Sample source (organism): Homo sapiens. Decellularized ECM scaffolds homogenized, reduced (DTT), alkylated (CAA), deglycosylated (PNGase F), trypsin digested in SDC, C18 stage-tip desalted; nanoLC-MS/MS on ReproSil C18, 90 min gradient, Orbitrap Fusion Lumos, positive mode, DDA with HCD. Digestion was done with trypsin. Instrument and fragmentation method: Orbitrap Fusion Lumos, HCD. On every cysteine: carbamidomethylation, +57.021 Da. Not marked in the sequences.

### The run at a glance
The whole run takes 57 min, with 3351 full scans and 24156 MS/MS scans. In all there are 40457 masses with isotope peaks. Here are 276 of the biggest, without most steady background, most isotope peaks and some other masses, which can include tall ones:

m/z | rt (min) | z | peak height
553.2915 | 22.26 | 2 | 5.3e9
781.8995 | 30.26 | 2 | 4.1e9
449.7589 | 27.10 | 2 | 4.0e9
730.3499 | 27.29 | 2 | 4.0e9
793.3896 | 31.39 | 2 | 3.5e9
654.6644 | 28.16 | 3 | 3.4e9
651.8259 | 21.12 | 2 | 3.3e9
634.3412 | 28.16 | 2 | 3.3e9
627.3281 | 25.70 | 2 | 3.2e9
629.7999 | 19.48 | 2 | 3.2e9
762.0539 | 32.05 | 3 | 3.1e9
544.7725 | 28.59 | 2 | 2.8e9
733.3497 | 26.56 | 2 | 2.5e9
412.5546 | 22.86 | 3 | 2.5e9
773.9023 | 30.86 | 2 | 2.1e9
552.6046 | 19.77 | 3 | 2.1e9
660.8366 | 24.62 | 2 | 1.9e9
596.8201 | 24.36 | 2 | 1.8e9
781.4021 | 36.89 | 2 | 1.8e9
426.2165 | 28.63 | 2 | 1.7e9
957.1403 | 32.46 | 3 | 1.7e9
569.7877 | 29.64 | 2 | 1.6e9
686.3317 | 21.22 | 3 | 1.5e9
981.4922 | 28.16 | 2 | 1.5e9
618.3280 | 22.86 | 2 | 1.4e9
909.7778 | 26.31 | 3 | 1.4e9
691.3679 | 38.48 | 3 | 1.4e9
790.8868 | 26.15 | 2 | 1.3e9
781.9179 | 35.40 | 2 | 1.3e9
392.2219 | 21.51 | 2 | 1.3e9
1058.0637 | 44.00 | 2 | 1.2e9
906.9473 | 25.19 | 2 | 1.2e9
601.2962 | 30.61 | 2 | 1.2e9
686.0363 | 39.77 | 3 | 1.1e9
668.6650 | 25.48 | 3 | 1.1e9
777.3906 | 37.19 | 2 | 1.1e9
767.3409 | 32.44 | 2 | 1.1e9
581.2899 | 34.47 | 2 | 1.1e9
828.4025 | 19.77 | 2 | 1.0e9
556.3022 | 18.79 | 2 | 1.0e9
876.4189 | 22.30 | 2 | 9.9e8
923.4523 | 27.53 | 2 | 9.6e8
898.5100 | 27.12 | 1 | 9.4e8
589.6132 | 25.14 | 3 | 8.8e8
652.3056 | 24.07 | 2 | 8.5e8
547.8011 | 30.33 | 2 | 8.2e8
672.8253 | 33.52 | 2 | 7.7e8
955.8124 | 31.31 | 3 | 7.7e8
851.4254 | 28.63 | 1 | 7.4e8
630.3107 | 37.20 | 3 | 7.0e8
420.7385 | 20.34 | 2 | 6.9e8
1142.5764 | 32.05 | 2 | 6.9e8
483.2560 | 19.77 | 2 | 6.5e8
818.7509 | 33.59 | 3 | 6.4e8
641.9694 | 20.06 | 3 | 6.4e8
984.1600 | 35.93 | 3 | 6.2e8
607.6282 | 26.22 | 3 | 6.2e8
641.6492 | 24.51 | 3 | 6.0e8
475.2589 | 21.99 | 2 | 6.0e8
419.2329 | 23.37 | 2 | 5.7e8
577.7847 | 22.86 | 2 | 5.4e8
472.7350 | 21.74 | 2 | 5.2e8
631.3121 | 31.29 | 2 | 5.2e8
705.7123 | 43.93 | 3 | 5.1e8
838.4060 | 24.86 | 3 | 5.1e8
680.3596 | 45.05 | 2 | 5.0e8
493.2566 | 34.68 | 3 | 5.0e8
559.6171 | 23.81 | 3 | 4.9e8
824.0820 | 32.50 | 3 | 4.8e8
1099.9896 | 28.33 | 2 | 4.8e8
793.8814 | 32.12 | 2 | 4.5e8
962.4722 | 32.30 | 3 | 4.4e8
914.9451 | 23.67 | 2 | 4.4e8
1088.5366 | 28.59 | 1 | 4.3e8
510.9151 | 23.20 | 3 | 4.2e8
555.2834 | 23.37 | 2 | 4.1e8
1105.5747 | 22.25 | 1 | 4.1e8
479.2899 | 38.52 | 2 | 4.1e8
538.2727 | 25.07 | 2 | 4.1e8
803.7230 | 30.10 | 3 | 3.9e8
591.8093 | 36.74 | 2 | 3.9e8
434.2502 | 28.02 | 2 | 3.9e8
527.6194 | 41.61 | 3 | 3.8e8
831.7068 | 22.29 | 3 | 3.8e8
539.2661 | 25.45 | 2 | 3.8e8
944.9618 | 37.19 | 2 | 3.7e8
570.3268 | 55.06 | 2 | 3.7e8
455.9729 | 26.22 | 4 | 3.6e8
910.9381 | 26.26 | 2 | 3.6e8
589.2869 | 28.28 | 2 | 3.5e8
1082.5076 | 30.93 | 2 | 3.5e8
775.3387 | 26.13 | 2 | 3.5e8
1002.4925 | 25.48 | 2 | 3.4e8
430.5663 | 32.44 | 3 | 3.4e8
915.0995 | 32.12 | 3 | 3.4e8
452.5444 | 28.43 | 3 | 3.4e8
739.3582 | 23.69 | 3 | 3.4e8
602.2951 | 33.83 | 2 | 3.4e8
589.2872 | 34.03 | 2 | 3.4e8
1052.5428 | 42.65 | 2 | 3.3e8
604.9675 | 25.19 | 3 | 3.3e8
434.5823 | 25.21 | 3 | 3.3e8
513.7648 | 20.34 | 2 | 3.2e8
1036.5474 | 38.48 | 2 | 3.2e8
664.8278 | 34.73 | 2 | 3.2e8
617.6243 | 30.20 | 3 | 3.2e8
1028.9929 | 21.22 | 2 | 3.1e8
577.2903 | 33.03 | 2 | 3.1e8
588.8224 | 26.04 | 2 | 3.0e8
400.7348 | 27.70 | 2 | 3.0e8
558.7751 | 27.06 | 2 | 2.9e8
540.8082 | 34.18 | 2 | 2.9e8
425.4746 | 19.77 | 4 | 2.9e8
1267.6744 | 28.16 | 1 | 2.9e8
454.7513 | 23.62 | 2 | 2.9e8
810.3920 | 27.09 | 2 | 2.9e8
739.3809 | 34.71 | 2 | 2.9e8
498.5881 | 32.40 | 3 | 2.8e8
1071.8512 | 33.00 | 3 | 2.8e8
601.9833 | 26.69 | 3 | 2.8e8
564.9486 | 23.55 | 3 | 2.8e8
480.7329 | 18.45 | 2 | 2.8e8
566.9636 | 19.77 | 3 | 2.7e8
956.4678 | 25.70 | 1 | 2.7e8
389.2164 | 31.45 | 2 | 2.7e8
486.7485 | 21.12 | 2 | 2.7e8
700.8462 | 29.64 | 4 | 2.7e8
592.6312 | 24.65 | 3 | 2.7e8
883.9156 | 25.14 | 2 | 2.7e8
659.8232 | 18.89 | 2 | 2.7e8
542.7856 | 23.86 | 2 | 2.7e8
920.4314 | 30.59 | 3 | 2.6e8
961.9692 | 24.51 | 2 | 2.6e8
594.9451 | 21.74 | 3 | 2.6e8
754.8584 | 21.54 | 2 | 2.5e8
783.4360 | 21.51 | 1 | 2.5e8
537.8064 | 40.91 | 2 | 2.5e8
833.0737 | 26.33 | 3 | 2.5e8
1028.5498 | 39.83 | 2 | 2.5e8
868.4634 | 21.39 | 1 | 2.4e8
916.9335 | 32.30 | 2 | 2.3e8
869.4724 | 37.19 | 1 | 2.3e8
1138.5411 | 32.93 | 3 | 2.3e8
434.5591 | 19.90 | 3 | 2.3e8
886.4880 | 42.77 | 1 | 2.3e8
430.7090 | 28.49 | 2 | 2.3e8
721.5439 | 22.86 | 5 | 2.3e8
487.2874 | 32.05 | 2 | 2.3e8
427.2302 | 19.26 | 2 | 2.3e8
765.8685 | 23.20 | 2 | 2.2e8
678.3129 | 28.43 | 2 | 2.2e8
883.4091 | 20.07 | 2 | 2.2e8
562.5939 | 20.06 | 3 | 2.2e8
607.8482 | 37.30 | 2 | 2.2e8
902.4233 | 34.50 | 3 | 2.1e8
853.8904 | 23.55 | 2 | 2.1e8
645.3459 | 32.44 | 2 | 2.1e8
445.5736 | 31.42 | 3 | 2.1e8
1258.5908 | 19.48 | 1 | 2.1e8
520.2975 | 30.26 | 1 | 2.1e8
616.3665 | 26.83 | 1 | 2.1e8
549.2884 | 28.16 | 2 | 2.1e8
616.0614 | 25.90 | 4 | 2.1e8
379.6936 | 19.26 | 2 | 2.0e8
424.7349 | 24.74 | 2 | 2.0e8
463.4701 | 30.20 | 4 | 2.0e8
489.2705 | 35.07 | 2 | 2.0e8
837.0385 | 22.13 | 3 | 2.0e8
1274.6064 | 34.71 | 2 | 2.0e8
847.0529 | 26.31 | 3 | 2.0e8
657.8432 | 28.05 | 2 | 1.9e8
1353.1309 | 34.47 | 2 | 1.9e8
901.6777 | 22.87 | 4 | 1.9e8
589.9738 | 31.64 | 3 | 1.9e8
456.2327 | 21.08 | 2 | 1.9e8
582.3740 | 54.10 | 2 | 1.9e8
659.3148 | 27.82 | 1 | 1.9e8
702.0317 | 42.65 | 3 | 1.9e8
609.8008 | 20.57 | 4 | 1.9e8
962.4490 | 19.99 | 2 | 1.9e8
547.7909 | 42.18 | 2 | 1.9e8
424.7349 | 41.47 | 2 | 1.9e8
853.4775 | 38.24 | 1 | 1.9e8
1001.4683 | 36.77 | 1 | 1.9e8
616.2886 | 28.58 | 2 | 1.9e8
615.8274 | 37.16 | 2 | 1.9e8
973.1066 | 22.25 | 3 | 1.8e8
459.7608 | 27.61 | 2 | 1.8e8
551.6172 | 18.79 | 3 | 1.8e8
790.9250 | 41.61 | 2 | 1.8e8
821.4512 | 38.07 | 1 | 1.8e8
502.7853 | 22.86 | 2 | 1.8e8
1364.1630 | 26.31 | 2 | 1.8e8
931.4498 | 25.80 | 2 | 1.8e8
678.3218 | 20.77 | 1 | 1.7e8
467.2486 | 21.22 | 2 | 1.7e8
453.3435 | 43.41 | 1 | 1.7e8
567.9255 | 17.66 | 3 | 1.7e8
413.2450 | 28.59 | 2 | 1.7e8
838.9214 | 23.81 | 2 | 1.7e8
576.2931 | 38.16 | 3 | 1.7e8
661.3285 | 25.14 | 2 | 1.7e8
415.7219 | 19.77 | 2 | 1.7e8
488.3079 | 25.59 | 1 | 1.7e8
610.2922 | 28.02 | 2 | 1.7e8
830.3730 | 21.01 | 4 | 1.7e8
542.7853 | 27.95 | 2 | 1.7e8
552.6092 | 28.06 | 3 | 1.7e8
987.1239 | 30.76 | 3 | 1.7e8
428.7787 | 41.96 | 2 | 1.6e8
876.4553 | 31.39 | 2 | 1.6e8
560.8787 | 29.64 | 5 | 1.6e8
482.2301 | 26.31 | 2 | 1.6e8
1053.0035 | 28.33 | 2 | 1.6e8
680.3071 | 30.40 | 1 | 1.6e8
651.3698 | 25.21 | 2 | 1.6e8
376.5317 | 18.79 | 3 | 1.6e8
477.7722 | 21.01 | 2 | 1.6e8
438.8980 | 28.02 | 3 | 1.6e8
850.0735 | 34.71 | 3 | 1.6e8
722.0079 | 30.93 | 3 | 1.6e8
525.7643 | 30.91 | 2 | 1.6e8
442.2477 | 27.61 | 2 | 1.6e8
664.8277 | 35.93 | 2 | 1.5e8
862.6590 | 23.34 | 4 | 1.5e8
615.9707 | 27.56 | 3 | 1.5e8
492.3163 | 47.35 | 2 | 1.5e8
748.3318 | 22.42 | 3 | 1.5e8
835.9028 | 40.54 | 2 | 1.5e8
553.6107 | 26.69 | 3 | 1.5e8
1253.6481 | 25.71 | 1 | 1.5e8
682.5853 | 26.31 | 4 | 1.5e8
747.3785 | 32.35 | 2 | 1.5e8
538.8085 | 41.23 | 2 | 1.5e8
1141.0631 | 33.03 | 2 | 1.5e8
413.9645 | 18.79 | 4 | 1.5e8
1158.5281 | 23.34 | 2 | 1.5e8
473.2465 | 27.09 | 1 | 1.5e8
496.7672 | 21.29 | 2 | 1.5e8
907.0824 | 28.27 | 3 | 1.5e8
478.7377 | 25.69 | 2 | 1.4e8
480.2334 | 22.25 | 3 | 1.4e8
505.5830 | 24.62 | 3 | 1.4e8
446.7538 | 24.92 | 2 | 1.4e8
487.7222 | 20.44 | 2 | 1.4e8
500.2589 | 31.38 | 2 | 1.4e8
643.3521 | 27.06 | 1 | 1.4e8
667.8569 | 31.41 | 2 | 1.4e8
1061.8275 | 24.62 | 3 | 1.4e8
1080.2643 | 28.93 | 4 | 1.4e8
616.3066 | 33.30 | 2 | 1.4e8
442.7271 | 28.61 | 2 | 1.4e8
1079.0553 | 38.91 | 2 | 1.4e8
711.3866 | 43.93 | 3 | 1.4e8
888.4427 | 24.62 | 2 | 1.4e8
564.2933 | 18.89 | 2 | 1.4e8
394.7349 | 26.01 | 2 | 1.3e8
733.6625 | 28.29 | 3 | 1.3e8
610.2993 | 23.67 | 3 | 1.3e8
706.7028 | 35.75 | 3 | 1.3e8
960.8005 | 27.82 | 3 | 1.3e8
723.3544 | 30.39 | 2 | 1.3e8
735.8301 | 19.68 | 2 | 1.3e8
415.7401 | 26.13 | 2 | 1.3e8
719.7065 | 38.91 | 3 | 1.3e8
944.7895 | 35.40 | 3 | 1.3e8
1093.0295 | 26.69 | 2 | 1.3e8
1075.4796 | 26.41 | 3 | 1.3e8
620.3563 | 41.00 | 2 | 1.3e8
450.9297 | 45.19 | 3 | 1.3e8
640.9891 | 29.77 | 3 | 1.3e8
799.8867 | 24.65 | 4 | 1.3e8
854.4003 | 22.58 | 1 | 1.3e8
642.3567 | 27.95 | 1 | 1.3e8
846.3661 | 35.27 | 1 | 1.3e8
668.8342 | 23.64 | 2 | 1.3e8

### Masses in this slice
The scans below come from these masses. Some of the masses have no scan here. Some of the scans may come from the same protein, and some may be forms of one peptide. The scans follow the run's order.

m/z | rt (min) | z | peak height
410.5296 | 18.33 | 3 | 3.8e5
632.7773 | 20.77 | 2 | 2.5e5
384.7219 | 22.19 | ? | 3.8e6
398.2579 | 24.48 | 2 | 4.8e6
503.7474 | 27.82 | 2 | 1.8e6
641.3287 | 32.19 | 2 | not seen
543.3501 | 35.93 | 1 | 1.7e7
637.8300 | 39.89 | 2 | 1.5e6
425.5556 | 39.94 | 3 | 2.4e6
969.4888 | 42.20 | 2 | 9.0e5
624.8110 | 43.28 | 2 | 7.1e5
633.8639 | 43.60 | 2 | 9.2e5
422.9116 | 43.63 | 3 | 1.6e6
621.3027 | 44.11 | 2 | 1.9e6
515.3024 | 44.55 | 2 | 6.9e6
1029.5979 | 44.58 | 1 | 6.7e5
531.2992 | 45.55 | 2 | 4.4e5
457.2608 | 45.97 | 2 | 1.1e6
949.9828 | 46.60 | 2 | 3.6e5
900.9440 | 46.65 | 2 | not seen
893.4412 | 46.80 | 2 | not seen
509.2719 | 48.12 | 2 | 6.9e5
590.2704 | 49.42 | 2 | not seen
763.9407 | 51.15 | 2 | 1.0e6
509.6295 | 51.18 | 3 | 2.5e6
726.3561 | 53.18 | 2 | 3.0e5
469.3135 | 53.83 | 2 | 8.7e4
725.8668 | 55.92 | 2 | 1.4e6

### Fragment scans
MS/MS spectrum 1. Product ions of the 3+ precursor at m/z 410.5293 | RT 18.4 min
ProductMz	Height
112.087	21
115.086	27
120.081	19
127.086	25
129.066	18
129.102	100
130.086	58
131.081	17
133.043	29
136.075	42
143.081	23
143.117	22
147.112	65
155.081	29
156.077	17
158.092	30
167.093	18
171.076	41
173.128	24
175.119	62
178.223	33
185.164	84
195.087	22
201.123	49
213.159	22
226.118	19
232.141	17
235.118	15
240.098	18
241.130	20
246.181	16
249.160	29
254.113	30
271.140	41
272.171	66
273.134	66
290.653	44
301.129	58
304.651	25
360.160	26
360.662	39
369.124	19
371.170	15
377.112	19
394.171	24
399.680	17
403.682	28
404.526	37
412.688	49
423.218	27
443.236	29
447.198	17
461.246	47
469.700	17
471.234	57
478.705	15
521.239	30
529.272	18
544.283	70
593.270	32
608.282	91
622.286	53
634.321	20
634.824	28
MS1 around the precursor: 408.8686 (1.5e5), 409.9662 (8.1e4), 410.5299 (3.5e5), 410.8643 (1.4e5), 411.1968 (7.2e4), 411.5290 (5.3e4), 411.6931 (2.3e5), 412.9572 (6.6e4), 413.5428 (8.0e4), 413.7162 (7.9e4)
Fragment annotation:
  129.102 y1-18
  130.086 y1-17
  133.043 imm C(cam)
  136.075 imm Y
  147.112 y1
  246.181 y2
  273.134 a2
  301.129 b2
  304.651 b5^2
  371.170 y6-18^2
  377.112 internal TDC
  399.680 y7-18^2
  403.682 b7-18^2
  404.526 prec-18^3
  412.688 b7^2
  471.234 b4
  521.239 y4
  622.286 y5
Ranking:
1. HYLGHTDCVK (99%)

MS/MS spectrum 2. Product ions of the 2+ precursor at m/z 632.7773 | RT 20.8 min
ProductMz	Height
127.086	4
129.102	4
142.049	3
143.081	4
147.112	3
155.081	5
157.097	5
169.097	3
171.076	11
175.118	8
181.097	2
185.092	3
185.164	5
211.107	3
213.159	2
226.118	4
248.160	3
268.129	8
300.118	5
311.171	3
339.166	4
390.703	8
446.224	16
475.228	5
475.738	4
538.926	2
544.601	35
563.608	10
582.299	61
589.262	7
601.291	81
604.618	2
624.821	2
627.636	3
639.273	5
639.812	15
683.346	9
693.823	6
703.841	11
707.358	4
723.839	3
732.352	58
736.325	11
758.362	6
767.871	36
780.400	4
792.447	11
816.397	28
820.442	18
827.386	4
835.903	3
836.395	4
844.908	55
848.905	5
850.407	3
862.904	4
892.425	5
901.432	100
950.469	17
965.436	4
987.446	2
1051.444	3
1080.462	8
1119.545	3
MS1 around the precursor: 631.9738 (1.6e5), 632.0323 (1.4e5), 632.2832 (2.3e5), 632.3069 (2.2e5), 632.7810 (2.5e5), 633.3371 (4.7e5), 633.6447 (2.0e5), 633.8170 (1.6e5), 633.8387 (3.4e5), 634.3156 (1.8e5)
Fragment annotation:
  129.102 y1-18
  147.112 y1
  157.097 a2
  185.092 b2
  248.160 y2
  300.118 b3
  589.262 y10^2
  850.407 y7
  965.436 y8
  1080.462 y9
Ranking:
1. SPDDSCNQLTK (90%)

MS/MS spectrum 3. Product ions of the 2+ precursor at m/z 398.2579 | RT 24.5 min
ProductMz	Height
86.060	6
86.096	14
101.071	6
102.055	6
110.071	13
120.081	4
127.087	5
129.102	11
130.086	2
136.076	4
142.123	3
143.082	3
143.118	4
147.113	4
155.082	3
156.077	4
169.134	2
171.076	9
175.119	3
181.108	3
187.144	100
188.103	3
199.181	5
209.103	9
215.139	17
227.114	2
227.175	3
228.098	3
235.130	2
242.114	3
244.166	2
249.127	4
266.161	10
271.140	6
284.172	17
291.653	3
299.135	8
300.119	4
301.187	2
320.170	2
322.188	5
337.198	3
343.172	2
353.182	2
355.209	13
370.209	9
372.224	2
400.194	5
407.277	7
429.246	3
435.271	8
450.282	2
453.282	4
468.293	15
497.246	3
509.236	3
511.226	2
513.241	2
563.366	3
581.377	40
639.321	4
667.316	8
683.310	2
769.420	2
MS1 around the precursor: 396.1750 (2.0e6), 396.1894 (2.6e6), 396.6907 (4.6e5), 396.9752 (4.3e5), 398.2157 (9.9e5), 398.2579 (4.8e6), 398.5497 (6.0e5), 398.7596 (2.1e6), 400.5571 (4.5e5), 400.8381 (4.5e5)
Fragment annotation:
  86.096 imm L/I
  110.071 imm H
  129.102 y1-18
  130.086 y1-17
  147.113 y1
  181.108 internal AH-28
  187.144 a2
  199.181 internal II-28
  209.103 internal AH
  215.139 b2
  227.175 internal II
  266.161 y2-18
  284.172 y2
  322.188 internal LAH
  337.198 y3-18
  355.209 y3
  435.271 internal ILAH
  450.282 y4-18
  468.293 y4
  581.377 y5
Ranking:
1. TIILAHK (99%)

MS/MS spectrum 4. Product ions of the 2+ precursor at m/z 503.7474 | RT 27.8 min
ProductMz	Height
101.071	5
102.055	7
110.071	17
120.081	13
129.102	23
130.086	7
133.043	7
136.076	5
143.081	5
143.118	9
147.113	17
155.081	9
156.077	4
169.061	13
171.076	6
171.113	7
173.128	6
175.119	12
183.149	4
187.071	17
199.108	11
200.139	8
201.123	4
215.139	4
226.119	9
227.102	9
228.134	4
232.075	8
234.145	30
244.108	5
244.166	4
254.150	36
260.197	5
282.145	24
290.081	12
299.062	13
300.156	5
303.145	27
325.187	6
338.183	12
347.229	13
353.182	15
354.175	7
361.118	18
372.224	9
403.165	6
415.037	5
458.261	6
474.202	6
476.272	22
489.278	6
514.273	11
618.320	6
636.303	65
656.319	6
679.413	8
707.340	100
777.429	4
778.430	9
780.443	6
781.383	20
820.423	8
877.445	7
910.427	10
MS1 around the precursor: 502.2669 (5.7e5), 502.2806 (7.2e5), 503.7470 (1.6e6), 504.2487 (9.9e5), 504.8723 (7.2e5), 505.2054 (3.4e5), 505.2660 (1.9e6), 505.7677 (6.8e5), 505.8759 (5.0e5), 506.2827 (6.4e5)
Fragment annotation:
  102.055 a1
  129.102 y1-18
  130.086 y1-17
  133.043 imm C(cam)
  143.118 internal GI-28
  147.113 y1
  169.061 b2-18
  171.113 internal GI
  173.128 internal IS-28
  187.071 b2
  201.123 internal IS
  232.075 internal AC
  234.145 y2
  282.145 b3-18
  290.081 internal CE
  300.156 b3
  347.229 y3
  353.182 b4-18
  354.175 y6^2
  361.118 internal ACE
  403.165 internal CEI
  458.261 y4-18
  474.202 internal IACE
  476.272 y4
  636.303 y5
  707.340 y6
  820.423 y7
  877.445 y8
Ranking:
1. EGIACEISK (99%)

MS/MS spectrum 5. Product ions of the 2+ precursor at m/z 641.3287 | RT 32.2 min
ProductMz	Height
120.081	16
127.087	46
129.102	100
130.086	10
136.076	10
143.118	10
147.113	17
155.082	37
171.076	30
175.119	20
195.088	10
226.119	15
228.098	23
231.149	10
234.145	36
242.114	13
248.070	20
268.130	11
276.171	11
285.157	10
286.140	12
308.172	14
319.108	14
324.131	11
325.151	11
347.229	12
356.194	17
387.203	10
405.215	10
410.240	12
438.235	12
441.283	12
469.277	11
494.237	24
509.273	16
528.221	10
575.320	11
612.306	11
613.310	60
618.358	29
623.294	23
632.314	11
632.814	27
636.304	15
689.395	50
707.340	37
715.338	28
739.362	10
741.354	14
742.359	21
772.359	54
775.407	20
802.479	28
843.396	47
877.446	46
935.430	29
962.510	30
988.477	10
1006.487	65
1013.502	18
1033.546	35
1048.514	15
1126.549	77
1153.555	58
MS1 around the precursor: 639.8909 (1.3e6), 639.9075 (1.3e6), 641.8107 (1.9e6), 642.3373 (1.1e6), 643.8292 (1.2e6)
Against scan 4, the neutral mass is about 275.16 Da heavier. The peaks in common include scan 4's y1, y2, y3, y5, y6 and y8. Moved by the same mass: that scan's b3 to 575.320 (b5 here).
Fragment annotation:
  120.081 imm F
  129.102 y1-18
  130.086 y1-17
  147.113 y1
  234.145 y2
  276.171 b2
  347.229 y3
  387.203 b3-18
  405.215 b3
  575.320 b5
  632.814 prec-17^2
  636.304 y5
  707.340 y6
  877.446 y8
  935.430 b8
  988.477 y9-18
  1006.487 y9
  1048.514 b9
  1153.555 y10
Ranking:
1. KFEGIACEISK (99%)

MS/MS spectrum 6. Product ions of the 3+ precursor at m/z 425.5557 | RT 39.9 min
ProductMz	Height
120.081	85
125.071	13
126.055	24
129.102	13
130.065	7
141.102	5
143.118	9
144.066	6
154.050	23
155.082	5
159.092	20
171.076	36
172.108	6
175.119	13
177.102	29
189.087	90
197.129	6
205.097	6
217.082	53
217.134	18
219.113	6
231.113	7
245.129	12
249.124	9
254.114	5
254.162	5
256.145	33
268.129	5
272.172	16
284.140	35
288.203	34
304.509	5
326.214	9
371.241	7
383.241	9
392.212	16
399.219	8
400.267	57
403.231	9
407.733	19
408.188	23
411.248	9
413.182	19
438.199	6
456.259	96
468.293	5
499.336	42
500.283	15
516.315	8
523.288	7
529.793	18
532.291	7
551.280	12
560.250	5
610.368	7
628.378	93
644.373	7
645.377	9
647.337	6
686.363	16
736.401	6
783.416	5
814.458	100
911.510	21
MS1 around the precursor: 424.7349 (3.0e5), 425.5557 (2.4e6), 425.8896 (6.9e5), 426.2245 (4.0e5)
Fragment annotation:
  120.081 imm F
  129.102 y1-18
  159.092 imm W
  189.087 a2
  197.129 internal VP
  217.082 b2
  217.134 internal FP-28
  245.129 internal FP
  254.162 internal PR
  256.145 internal PW-28
  284.140 internal PW
  304.509 y7^3
  383.241 y3-17
  399.219 y6-17^2
  400.267 y3
  407.733 y6^2
  413.182 internal PWE
  456.259 y7^2
  499.336 y4
  529.793 y8^2
  560.250 internal EFPW
  610.368 y5-18
  628.378 y5
  814.458 y6
  911.510 y7
Ranking:
1. SEFPWEVPRK (99%)

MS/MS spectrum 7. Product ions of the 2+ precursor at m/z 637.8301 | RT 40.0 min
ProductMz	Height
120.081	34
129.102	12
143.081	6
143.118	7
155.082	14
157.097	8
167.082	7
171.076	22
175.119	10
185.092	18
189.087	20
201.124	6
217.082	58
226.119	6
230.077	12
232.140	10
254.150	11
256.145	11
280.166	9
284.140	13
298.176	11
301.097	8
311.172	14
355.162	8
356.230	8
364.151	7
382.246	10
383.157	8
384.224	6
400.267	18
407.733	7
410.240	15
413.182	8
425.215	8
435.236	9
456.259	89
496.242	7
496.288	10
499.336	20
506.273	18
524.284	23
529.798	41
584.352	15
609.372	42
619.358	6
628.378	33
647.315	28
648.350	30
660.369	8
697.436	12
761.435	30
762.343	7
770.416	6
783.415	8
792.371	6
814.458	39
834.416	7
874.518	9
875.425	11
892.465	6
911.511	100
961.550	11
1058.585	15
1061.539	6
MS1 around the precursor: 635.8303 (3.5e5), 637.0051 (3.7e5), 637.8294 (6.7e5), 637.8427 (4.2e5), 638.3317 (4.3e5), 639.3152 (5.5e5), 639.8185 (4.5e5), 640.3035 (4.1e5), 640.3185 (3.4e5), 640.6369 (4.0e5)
Same neutral mass as scan 6, at another charge and at about the same time. Shared peaks include scan 6's y3, y4, y5, y6, y6^2, y7, y7^2 and y8^2.
Fragment annotation:
  120.081 imm F
  129.102 y1-18
  189.087 a2
  217.082 b2
  256.145 internal PW-28
  284.140 internal PW
  364.151 b3
  400.267 y3
  407.733 y6^2
  413.182 internal PWE
  456.259 y7^2
  499.336 y4
  529.798 y8^2
  628.378 y5
  814.458 y6
  911.511 y7
  1058.585 y8
Ranking:
1. SEFPWEVPRK (99%)

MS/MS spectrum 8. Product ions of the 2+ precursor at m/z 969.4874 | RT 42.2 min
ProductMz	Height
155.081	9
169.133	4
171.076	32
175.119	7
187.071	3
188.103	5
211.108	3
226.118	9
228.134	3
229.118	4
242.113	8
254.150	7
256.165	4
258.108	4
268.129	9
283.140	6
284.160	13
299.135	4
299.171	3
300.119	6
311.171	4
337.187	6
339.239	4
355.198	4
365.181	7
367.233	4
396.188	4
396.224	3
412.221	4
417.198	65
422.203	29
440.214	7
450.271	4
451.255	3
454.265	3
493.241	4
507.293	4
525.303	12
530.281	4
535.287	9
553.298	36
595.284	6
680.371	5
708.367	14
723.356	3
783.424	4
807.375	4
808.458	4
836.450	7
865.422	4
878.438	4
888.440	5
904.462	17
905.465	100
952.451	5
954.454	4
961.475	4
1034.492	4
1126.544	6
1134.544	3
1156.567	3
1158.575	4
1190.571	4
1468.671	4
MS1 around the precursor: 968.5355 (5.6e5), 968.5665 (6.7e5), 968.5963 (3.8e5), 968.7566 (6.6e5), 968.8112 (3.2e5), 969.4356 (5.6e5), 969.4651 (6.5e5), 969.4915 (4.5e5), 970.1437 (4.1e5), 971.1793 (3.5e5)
Fragment annotation:
  175.119 y1
  507.293 b5-18
  525.303 b5
  1156.567 b12-18
Ranking:
1. AVPKEDIYSGGGGGGSRSSR picked at isotope +1 (60%)

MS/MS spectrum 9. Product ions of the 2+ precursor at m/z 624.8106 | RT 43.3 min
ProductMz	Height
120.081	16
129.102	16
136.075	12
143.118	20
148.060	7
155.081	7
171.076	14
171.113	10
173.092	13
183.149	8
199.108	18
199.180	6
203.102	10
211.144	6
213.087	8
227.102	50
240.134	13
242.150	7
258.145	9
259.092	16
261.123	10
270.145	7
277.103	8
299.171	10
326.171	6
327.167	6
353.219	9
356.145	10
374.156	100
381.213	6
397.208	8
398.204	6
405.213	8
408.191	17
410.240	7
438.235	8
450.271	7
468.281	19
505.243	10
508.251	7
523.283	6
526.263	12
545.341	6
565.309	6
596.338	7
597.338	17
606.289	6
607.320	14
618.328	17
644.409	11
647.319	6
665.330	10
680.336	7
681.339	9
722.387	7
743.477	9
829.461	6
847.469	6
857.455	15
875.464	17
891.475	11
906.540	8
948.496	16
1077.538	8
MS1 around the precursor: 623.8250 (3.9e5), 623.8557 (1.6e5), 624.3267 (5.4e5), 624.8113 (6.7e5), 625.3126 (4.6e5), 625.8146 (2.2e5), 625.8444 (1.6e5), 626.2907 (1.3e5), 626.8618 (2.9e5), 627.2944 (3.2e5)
Fragment annotation:
  120.081 imm F
  136.075 imm Y
  148.060 y1
  240.134 b2-18
  258.145 b2
  259.092 y2-18
  277.103 y2
  356.145 y3-18
  374.156 y3
  408.191 internal PYF
  438.235 b7^2
  505.243 internal PYFP
  618.328 internal PYFPI
  647.319 b5-18
  665.330 b5
  847.469 a7
  857.455 b7-18
  875.464 b7
Ranking:
1. EKPYFPIPEE (99%)

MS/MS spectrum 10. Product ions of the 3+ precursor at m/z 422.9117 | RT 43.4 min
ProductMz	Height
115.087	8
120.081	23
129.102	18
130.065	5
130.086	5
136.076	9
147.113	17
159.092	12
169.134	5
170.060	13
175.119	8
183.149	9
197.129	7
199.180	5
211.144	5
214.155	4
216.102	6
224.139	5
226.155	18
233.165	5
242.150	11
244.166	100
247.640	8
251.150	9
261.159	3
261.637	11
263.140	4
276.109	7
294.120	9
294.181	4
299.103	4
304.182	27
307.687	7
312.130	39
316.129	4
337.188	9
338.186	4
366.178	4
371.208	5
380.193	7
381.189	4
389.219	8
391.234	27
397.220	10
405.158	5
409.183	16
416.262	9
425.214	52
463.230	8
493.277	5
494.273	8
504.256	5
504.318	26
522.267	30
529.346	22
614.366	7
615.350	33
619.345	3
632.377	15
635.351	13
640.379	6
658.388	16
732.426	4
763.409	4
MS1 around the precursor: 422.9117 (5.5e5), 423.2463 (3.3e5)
Fragment annotation:
  120.081 imm F
  129.102 y1-18
  130.086 y1-17
  147.113 y1
  183.149 internal LP-28
  211.144 internal LP
  214.155 internal IQ-28
  226.155 y2-18
  233.165 internal LF-28
  242.150 internal IQ
  244.166 y2
  251.150 internal HL
  261.159 internal LF
  261.637 b5^2
  294.120 b3-18
  312.130 b3
  389.219 internal QLF
  391.234 y3
  397.220 a4
  425.214 b4
  494.273 a5
  504.256 b5-18
  504.318 y4
  522.267 b5
  615.350 y5-17
  632.377 y5
  635.351 b6
  763.409 b7
Ranking:
1. SSHLPIQLFPK (99%)

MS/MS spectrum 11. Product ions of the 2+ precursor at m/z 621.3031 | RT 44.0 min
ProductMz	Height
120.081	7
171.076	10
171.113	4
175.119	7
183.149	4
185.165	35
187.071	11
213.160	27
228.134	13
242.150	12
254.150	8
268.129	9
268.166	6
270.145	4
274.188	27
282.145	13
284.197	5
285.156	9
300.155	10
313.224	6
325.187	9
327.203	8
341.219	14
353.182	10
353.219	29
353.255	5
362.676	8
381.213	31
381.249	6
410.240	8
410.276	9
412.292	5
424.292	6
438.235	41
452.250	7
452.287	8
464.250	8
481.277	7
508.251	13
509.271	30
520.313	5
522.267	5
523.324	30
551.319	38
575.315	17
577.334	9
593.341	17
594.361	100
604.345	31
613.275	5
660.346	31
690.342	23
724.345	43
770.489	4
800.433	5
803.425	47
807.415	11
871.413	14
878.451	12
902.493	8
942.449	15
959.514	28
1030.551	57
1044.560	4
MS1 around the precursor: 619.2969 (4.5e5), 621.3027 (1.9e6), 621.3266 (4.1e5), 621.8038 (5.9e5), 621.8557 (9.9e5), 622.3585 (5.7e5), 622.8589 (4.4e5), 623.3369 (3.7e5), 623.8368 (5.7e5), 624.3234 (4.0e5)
Fragment annotation:
  120.081 imm F
  175.119 y1
  187.071 b2
  282.145 b3-18
  300.155 b3
  353.182 b4-18
  362.676 y6^2
  660.346 y6-64
  724.345 y6
  807.415 y7-64
  871.413 y7
  878.451 y8-64
  942.449 y8
Ranking:
1. EGIAFPTM(+15.99)GFR (65%)
2. EGIAFP(+15.99)TMGFR (20%)

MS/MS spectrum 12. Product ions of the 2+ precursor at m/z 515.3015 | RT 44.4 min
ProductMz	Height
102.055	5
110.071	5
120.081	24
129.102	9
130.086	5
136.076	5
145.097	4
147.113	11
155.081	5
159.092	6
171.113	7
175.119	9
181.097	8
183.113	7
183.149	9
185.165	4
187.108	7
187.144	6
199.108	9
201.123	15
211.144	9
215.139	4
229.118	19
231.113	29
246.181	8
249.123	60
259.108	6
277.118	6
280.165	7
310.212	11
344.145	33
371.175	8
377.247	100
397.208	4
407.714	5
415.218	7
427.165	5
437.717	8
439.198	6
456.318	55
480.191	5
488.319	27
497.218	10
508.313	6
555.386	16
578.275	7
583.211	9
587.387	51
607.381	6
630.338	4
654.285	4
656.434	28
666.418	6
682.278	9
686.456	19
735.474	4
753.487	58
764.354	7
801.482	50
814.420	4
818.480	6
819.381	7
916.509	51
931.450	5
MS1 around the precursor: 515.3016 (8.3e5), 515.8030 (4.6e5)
Fragment annotation:
  175.119 y1
  201.123 a2
  229.118 b2
  344.145 b3
  488.319 y4
  587.387 y5
  686.456 y6
  801.482 y7
  916.509 y8
Ranking:
1. IDDVVSLIR (98%)
Apparently also in the isolation window: EFPTVPLVK (2+, m/z 515.30): y1 147.113, y2 246.181, b2 277.118, y4 456.318, y5 555.386, y6 656.434, y7 753.487

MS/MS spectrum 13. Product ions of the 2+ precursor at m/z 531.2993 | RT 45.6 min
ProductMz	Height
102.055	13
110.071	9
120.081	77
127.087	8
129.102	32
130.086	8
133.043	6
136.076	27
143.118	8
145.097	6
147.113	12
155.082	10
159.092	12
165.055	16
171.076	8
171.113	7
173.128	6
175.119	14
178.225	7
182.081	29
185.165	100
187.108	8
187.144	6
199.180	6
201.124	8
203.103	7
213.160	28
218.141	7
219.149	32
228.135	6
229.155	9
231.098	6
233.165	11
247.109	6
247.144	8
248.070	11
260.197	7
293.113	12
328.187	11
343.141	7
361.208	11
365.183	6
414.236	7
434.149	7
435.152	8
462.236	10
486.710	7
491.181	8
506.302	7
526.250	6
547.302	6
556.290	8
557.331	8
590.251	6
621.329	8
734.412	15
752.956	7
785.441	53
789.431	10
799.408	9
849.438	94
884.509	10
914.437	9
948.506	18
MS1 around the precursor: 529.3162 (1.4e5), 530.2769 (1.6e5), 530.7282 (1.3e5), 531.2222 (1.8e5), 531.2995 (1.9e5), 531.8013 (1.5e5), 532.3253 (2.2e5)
Fragment annotation:
  129.102 y1-18
  130.086 y1-17
  147.113 y1
  185.165 a2
  213.160 b2
  260.197 y2
  328.187 b3
  491.181 internal DLDM(+15.99)
  506.302 y4
  557.331 y5-64
  621.329 y5
  734.412 y6
  785.441 y7-64
  849.438 y7
  884.509 y8-64
  948.506 y8
Ranking:
1. LVDLDM(+15.99)VLK (99%)

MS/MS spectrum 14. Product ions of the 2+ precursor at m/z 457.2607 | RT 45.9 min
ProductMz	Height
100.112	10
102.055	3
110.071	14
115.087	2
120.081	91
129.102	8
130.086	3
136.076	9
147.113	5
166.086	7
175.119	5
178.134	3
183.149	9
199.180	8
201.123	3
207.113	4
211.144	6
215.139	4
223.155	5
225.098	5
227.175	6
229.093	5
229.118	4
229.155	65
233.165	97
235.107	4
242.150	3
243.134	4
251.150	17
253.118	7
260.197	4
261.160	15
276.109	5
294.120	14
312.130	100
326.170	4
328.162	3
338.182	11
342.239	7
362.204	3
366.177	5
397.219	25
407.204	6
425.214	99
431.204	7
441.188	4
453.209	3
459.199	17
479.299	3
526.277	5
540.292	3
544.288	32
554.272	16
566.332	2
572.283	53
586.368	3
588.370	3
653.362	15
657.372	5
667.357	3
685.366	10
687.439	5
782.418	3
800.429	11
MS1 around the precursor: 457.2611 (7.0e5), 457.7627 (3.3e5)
Fragment annotation:
  110.071 imm H
  120.081 imm F
  207.113 internal FS-28
  211.144 y2-18
  223.155 internal HL-28
  225.098 internal SH
  229.155 y2
  233.165 a2
  235.107 internal FS
  251.150 internal HL
  261.160 b2
  294.120 internal SSH-18
  312.130 internal SSH
  338.182 internal SHL
  342.239 y3
  425.214 internal SSHL
  459.199 internal FSSH
  479.299 y4
  544.288 a5
  554.272 b5-18
  566.332 y5
  572.283 b5
  653.362 y6
  657.372 a6
  667.357 b6-18
  685.366 b6
  782.418 b7
  800.429 y7
Ranking:
1. LFSSHLPI (99%)

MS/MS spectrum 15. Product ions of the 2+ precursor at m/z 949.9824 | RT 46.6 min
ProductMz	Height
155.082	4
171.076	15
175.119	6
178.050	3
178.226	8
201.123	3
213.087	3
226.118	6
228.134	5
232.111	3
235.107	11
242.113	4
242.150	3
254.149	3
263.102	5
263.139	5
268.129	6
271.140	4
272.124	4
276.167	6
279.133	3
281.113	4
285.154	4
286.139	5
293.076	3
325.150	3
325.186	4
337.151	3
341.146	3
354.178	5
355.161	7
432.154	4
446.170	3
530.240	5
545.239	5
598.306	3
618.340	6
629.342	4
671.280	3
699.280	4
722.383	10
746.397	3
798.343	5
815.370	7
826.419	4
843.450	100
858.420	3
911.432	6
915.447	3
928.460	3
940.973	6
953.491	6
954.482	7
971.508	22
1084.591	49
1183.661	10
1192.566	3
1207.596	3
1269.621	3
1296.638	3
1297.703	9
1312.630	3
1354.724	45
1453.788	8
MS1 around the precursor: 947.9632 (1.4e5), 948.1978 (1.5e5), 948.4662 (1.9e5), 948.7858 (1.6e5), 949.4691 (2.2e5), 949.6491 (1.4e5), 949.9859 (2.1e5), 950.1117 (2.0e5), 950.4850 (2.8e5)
Fragment annotation:
  155.082 internal PG
  175.119 y1
  226.118 internal QP
  242.150 internal LQ
  268.129 b3-18
  271.140 internal VGN
  286.139 b3
  354.178 internal QPGA
  446.170 b4
  545.239 b5
  618.340 y6
  699.280 b7-17
  746.397 y8
  798.343 b8-17
  815.370 b8
  826.419 y9-17
  843.450 y9
  911.432 b9-17
  928.460 b9
  940.973 prec-18^2
  954.482 y10-17
  971.508 y10
  1084.591 y11
  1183.661 y12
  1192.566 b12-18
  1297.703 y13
  1354.724 y14
  1453.788 y15
Ranking:
1. GDICVGNVLQPGAGAIMAR (99%)

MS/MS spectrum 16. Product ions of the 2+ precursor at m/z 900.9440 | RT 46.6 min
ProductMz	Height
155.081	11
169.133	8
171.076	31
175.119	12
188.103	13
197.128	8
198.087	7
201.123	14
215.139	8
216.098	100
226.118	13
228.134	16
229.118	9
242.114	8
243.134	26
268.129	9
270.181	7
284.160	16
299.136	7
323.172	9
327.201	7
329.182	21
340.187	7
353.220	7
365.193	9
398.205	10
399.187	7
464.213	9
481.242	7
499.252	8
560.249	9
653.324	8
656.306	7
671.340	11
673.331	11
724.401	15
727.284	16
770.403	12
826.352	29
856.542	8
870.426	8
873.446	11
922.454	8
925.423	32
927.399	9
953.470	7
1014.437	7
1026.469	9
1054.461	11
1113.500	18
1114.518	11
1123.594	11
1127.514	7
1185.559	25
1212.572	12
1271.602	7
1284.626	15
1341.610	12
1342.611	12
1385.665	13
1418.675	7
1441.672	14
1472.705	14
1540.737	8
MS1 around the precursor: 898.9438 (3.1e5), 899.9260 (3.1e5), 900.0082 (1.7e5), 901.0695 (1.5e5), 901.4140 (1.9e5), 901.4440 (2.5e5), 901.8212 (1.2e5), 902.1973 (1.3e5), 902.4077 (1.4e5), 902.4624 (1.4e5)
Fragment annotation:
  188.103 a2
  198.087 b2-18
  216.098 b2
  243.134 y2-18
  327.201 internal QVV
  329.182 b3
  365.193 internal VHQ
  398.205 b4-18
  399.187 b4-17
  499.252 b5-18
  724.401 y6
  1185.559 y10
  1284.626 y11
  1342.611 b12
  1385.665 y12
  1441.672 b13
  1472.705 y13
  1540.737 b14
Ranking:
1. TNLSTVSDCVHQVVEL (99%)

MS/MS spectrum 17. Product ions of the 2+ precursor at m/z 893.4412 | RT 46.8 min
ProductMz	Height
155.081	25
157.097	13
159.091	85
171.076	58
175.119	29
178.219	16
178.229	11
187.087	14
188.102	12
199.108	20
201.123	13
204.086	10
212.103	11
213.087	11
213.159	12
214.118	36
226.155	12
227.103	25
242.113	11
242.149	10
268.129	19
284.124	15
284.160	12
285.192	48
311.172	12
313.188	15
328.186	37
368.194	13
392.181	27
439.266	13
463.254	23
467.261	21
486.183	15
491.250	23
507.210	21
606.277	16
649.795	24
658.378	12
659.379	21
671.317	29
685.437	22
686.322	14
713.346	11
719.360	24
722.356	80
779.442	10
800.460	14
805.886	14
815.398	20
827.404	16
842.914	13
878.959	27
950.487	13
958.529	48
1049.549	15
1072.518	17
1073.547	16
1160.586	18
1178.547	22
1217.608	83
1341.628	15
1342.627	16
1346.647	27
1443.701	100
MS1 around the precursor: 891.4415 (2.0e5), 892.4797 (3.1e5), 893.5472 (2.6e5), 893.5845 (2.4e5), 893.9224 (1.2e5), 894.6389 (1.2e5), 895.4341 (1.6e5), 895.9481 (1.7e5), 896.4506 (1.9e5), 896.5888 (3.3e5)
Fragment annotation:
  157.097 b2
  159.091 imm W
  175.119 y1
  284.124 internal PEG
  486.183 internal PEGSD
  685.437 y6
  713.346 y14-18^2
  722.356 y14^2
  800.460 y7
  815.398 y15^2
  958.529 y9
  1073.547 y10
  1160.586 y11
  1217.608 y12
  1346.647 y13
  1443.701 y14
Ranking:
1. GVWPEGSDGTDINALVR (99%)

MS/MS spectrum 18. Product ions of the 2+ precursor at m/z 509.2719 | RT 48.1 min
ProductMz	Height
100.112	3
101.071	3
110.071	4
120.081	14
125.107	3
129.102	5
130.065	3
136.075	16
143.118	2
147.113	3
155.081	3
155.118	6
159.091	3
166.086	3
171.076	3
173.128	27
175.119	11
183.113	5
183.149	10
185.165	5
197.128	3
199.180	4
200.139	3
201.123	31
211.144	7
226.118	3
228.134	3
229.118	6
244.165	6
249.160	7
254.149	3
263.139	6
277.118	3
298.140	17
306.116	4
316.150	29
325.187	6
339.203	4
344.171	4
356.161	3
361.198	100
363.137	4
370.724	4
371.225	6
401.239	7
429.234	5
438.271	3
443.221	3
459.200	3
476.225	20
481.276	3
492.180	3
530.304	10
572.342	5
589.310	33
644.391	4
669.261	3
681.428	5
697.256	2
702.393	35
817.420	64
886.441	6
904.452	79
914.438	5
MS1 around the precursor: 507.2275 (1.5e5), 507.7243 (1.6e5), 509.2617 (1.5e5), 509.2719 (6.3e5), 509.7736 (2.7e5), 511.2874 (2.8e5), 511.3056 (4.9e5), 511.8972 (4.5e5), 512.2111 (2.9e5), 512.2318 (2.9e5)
Fragment annotation:
  159.091 imm W
  173.128 a2
  175.119 y1
  183.113 b2-18
  201.123 b2
  229.118 internal DL
  298.140 b3-18
  316.150 b3
  344.171 y2-17
  361.198 y2
  401.239 a4
  429.234 b4
  459.200 y3-17
  476.225 y3
  589.310 y4
  702.393 y5
  817.420 y6
  886.441 y7-18
  904.452 y7
Ranking:
1. LSDLLDWR (99%)

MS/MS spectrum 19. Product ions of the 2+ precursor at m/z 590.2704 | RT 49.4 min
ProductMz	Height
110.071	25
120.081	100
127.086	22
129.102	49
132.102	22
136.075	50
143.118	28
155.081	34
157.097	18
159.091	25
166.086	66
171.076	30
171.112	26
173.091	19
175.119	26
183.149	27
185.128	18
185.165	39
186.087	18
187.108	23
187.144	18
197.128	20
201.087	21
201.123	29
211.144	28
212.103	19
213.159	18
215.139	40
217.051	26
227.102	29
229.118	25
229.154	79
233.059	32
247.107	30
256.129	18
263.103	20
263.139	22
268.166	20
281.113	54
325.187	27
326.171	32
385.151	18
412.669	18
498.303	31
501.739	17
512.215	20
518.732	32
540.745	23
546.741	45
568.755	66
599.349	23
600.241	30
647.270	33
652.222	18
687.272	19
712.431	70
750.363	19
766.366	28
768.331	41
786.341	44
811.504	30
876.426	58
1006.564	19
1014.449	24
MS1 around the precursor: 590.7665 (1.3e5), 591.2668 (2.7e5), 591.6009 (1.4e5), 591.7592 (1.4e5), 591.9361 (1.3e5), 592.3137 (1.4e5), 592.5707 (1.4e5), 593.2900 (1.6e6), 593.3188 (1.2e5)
Fragment annotation:
  110.071 imm H
  120.081 imm F
  166.086 y1
  173.091 a2
  201.087 b2
  263.103 y2-18
  281.113 y2
  600.241 b5
  687.272 b6
  768.331 b7-18
  786.341 b7
  1014.449 b9
Ranking:
1. AEDHFSVIDF (99%)

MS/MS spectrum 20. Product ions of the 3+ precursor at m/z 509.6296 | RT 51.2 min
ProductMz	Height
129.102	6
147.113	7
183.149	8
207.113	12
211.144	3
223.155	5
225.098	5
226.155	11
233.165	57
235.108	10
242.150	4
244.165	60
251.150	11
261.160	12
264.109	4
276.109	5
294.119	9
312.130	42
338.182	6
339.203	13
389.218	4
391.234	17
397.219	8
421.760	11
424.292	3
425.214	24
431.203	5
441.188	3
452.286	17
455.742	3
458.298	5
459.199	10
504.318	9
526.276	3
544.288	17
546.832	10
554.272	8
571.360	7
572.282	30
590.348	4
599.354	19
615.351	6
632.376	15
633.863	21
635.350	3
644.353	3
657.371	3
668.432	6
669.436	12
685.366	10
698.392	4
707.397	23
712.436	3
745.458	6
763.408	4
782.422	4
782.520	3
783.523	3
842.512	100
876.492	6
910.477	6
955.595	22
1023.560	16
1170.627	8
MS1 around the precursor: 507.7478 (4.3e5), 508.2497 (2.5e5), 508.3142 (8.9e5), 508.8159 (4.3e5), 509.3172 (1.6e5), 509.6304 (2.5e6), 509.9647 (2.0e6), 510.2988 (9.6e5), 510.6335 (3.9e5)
Relative to scan 10, the neutral mass is about 260.15 Da heavier. The peaks in common include scan 10's y1, y2, y3, y4 and y5. Moved by the same mass: that scan's b3 to 572.282 (b5 here), b4 to 685.366 (b6 here), b5 to 782.422 (b7 here), b7 to 1023.560 (b9 here).
Fragment annotation:
  129.102 y1-18
  147.113 y1
  183.149 internal LP-28
  207.113 internal FS-28
  211.144 internal LP
  223.155 internal HL-28
  225.098 internal SH
  226.155 y2-18
  233.165 a2
  235.108 internal FS
  242.150 internal IQ
  244.165 y2
  251.150 internal HL
  261.160 b2
  294.119 internal SSH-18
  312.130 internal SSH
  338.182 internal SHL
  339.203 internal PIQ
  389.218 internal QLF
  391.234 y3
  421.760 y7^2
  425.214 internal SSHL
  452.286 internal LPIQ
  459.199 internal FSSH
  504.318 y4
  544.288 a5
  546.832 y9^2
  554.272 b5-18
  572.282 b5
  590.348 y10^2
  599.354 internal PIQLF
  615.351 y5-17
  632.376 y5
  633.863 y11^2
  657.371 a6
  685.366 b6
  698.392 y12-18^2
  707.397 y12^2
  745.458 y6
  782.422 b7
  842.512 y7
  955.595 y8
  1023.560 b9
Ranking:
1. LFSSHLPIQLFPK (99%)

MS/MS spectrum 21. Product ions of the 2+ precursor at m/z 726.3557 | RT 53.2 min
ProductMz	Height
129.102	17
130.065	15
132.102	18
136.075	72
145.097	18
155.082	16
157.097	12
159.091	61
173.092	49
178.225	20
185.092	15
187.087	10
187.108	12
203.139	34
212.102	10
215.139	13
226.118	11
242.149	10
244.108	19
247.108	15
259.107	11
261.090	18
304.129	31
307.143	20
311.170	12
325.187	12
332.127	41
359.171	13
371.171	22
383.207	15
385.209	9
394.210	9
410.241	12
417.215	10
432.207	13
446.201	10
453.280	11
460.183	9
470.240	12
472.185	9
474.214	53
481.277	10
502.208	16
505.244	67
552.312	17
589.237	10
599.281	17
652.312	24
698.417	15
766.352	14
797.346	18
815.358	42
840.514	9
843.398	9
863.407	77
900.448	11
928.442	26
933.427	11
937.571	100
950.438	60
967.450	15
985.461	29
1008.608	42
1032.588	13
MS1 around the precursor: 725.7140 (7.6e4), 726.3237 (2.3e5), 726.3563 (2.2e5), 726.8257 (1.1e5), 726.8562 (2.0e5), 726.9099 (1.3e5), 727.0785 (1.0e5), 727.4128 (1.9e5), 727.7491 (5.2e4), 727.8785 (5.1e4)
Fragment annotation:
  132.102 y1
  136.075 imm Y
  157.097 a2
  159.091 imm W
  185.092 b2
  203.139 y2
  371.171 b3
  383.207 internal PWV
  470.240 b4
  599.281 b5
  797.346 b7-18
  815.358 b7
  900.448 a8
  928.442 b8
  967.450 b9-18
  985.461 b9
Ranking:
1. SPWVESEIGYTAL (99%)

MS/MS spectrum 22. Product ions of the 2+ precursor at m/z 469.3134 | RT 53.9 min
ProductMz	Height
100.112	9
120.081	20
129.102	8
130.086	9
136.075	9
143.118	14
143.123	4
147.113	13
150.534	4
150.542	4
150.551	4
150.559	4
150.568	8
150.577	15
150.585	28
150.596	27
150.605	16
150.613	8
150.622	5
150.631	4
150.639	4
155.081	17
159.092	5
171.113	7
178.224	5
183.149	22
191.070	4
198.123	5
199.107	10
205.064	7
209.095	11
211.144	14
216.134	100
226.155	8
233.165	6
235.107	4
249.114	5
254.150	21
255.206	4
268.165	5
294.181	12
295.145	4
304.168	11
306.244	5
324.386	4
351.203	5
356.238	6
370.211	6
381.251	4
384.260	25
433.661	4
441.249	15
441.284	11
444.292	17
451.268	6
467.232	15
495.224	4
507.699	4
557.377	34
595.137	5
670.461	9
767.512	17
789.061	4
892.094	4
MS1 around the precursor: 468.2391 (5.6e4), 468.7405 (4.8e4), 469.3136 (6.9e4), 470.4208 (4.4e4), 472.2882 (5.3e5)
Fragment annotation:
  143.118 a2
  171.113 b2
  268.165 b3
  381.251 b4
  384.260 y7^2
  444.292 y4
  557.377 y5
  670.461 y6
  767.512 y7
Ranking:
1. GLPILGVLR (95%)

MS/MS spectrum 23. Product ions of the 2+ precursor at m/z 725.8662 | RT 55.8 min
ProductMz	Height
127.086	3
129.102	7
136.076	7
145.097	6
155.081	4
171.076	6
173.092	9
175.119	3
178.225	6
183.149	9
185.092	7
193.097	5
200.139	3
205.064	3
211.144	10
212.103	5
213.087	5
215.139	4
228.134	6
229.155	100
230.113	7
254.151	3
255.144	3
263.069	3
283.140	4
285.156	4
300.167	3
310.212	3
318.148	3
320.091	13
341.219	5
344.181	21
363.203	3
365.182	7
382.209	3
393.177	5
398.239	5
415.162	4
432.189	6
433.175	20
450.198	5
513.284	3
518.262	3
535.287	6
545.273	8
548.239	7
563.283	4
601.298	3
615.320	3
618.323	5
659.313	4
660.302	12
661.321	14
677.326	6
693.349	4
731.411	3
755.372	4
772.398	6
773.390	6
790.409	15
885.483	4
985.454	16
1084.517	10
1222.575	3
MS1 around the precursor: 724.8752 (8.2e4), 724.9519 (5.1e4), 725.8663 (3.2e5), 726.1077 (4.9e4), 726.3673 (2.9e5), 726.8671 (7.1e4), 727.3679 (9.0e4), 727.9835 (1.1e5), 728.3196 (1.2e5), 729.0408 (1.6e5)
Fragment annotation:
  136.076 imm Y
  145.097 a2
  155.081 b2-18
  173.092 b2
  185.092 internal DP-28
  200.139 internal IN-28
  205.064 internal GM(+15.99)
  211.144 y2-18
  212.103 b3-18
  213.087 internal DP
  228.134 internal IN
  229.155 y2
  230.113 b3
  263.069 internal M(+15.99)D
  285.156 internal GIN
  318.148 internal LGM(+15.99)
  320.091 internal GM(+15.99)D
  341.219 internal INI
  344.181 y3
  365.182 a4
  393.177 b4
  398.239 internal GINI
  432.189 b5-18
  433.175 internal LGM(+15.99)D
  450.198 b5
  535.287 a6
  545.273 b6-18
  548.239 y5
  563.283 b6
  659.313 b7-18
  660.302 b7-17
  661.321 y6
  677.326 b7
  772.398 b8-18
  773.390 b8-17
  790.409 b8
  885.483 b9-18
  1222.575 b12
Ranking:
1. TAGYGINILGM(+15.99)DPL (99%)

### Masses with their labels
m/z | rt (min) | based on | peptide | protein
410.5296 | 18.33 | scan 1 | HYLGHTDCVK | EML4
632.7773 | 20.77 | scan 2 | SPDDSCNQLTK | GYS2
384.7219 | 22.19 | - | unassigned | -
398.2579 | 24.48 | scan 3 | TIILAHK | MAT1A (or a close relative)
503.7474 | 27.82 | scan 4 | EGIACEISK | C9
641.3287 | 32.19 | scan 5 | KFEGIACEISK | C9
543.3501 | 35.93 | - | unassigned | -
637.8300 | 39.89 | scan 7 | SEFPWEVPRK | MAT1A
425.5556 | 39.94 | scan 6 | SEFPWEVPRK | MAT1A
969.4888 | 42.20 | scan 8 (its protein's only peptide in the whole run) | AVPKEDIYSGGGGGGSRSSR picked at isotope +1 (uncertain) | HNRNPA0, if the peptide is right (rests on one peptide)
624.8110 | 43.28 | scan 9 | EKPYFPIPEE | HNRNPU
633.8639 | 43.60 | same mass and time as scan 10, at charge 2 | SSHLPIQLFPK | SULT2A1
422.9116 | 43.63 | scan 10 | SSHLPIQLFPK | SULT2A1
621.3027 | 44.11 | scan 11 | EGIAFPTM(+15.99)GFR (site uncertain) | SULT2A1
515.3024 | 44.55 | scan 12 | IDDVVSLIR | C9
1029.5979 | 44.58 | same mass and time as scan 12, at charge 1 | IDDVVSLIR | C9
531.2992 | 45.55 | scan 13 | LVDLDM(+15.99)VLK | ALDH2
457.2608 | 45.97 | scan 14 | LFSSHLPI | SULT2A1
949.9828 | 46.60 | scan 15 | GDICVGNVLQPGAGAIMAR | ACAA1
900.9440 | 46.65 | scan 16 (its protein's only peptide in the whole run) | TNLSTVSDCVHQVVEL | PAPSS2 (rests on one peptide)
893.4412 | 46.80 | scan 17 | GVWPEGSDGTDINALVR | EML4
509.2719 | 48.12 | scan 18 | LSDLLDWR | GYS2
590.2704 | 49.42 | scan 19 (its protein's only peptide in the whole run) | AEDHFSVIDF | ITIH2 (rests on one peptide)
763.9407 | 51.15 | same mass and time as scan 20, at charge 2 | LFSSHLPIQLFPK | SULT2A1
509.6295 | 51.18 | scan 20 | LFSSHLPIQLFPK | SULT2A1
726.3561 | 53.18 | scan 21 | SPWVESEIGYTAL | SULT2A1
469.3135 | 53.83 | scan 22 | GLPILGVLR | ACAA1
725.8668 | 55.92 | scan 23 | TAGYGINILGM(+15.99)DPL | C9

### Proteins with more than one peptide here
- Scans 1 and 17: 2 peptides of Echinoderm microtubule-associated protein-like 4 (EML4, Q9HC35). These scans cover residues 304-313 and 781-797 of its 981 residues.
- Scans 2 and 18: 2 peptides of Glycogen [starch] synthase, liver (GYS2, P54840). These scans cover residues 559-569 and 592-599 of its 703 residues.
- Scans 3, 6 and 7: 2 peptides of S-adenosylmethionine synthase isoform type-1 (MAT1A, Q00266). These scans cover residues 153-159 and 383-392 of its 395 residues. 1 of the peptides could also come from a close relative.
- Scans 4, 5, 12 and 23: 4 peptides of Complement component C9 (C9, P02748). These scans cover residues 155-168, 422-430 and 533-543 of its 559 residues.
- Scans 10, 11, 14, 20 and 21: 5 peptides of Sulfotransferase 2A1 (SULT2A1, Q06520). These scans cover residues 9-19, 75-87 and 95-107 of its 285 residues.
- Scans 15 and 22: 2 peptides of 3-ketoacyl-CoA thiolase, peroxisomal (ACAA1, P09110). These scans cover residues 84-102 and 297-305 of its 424 residues.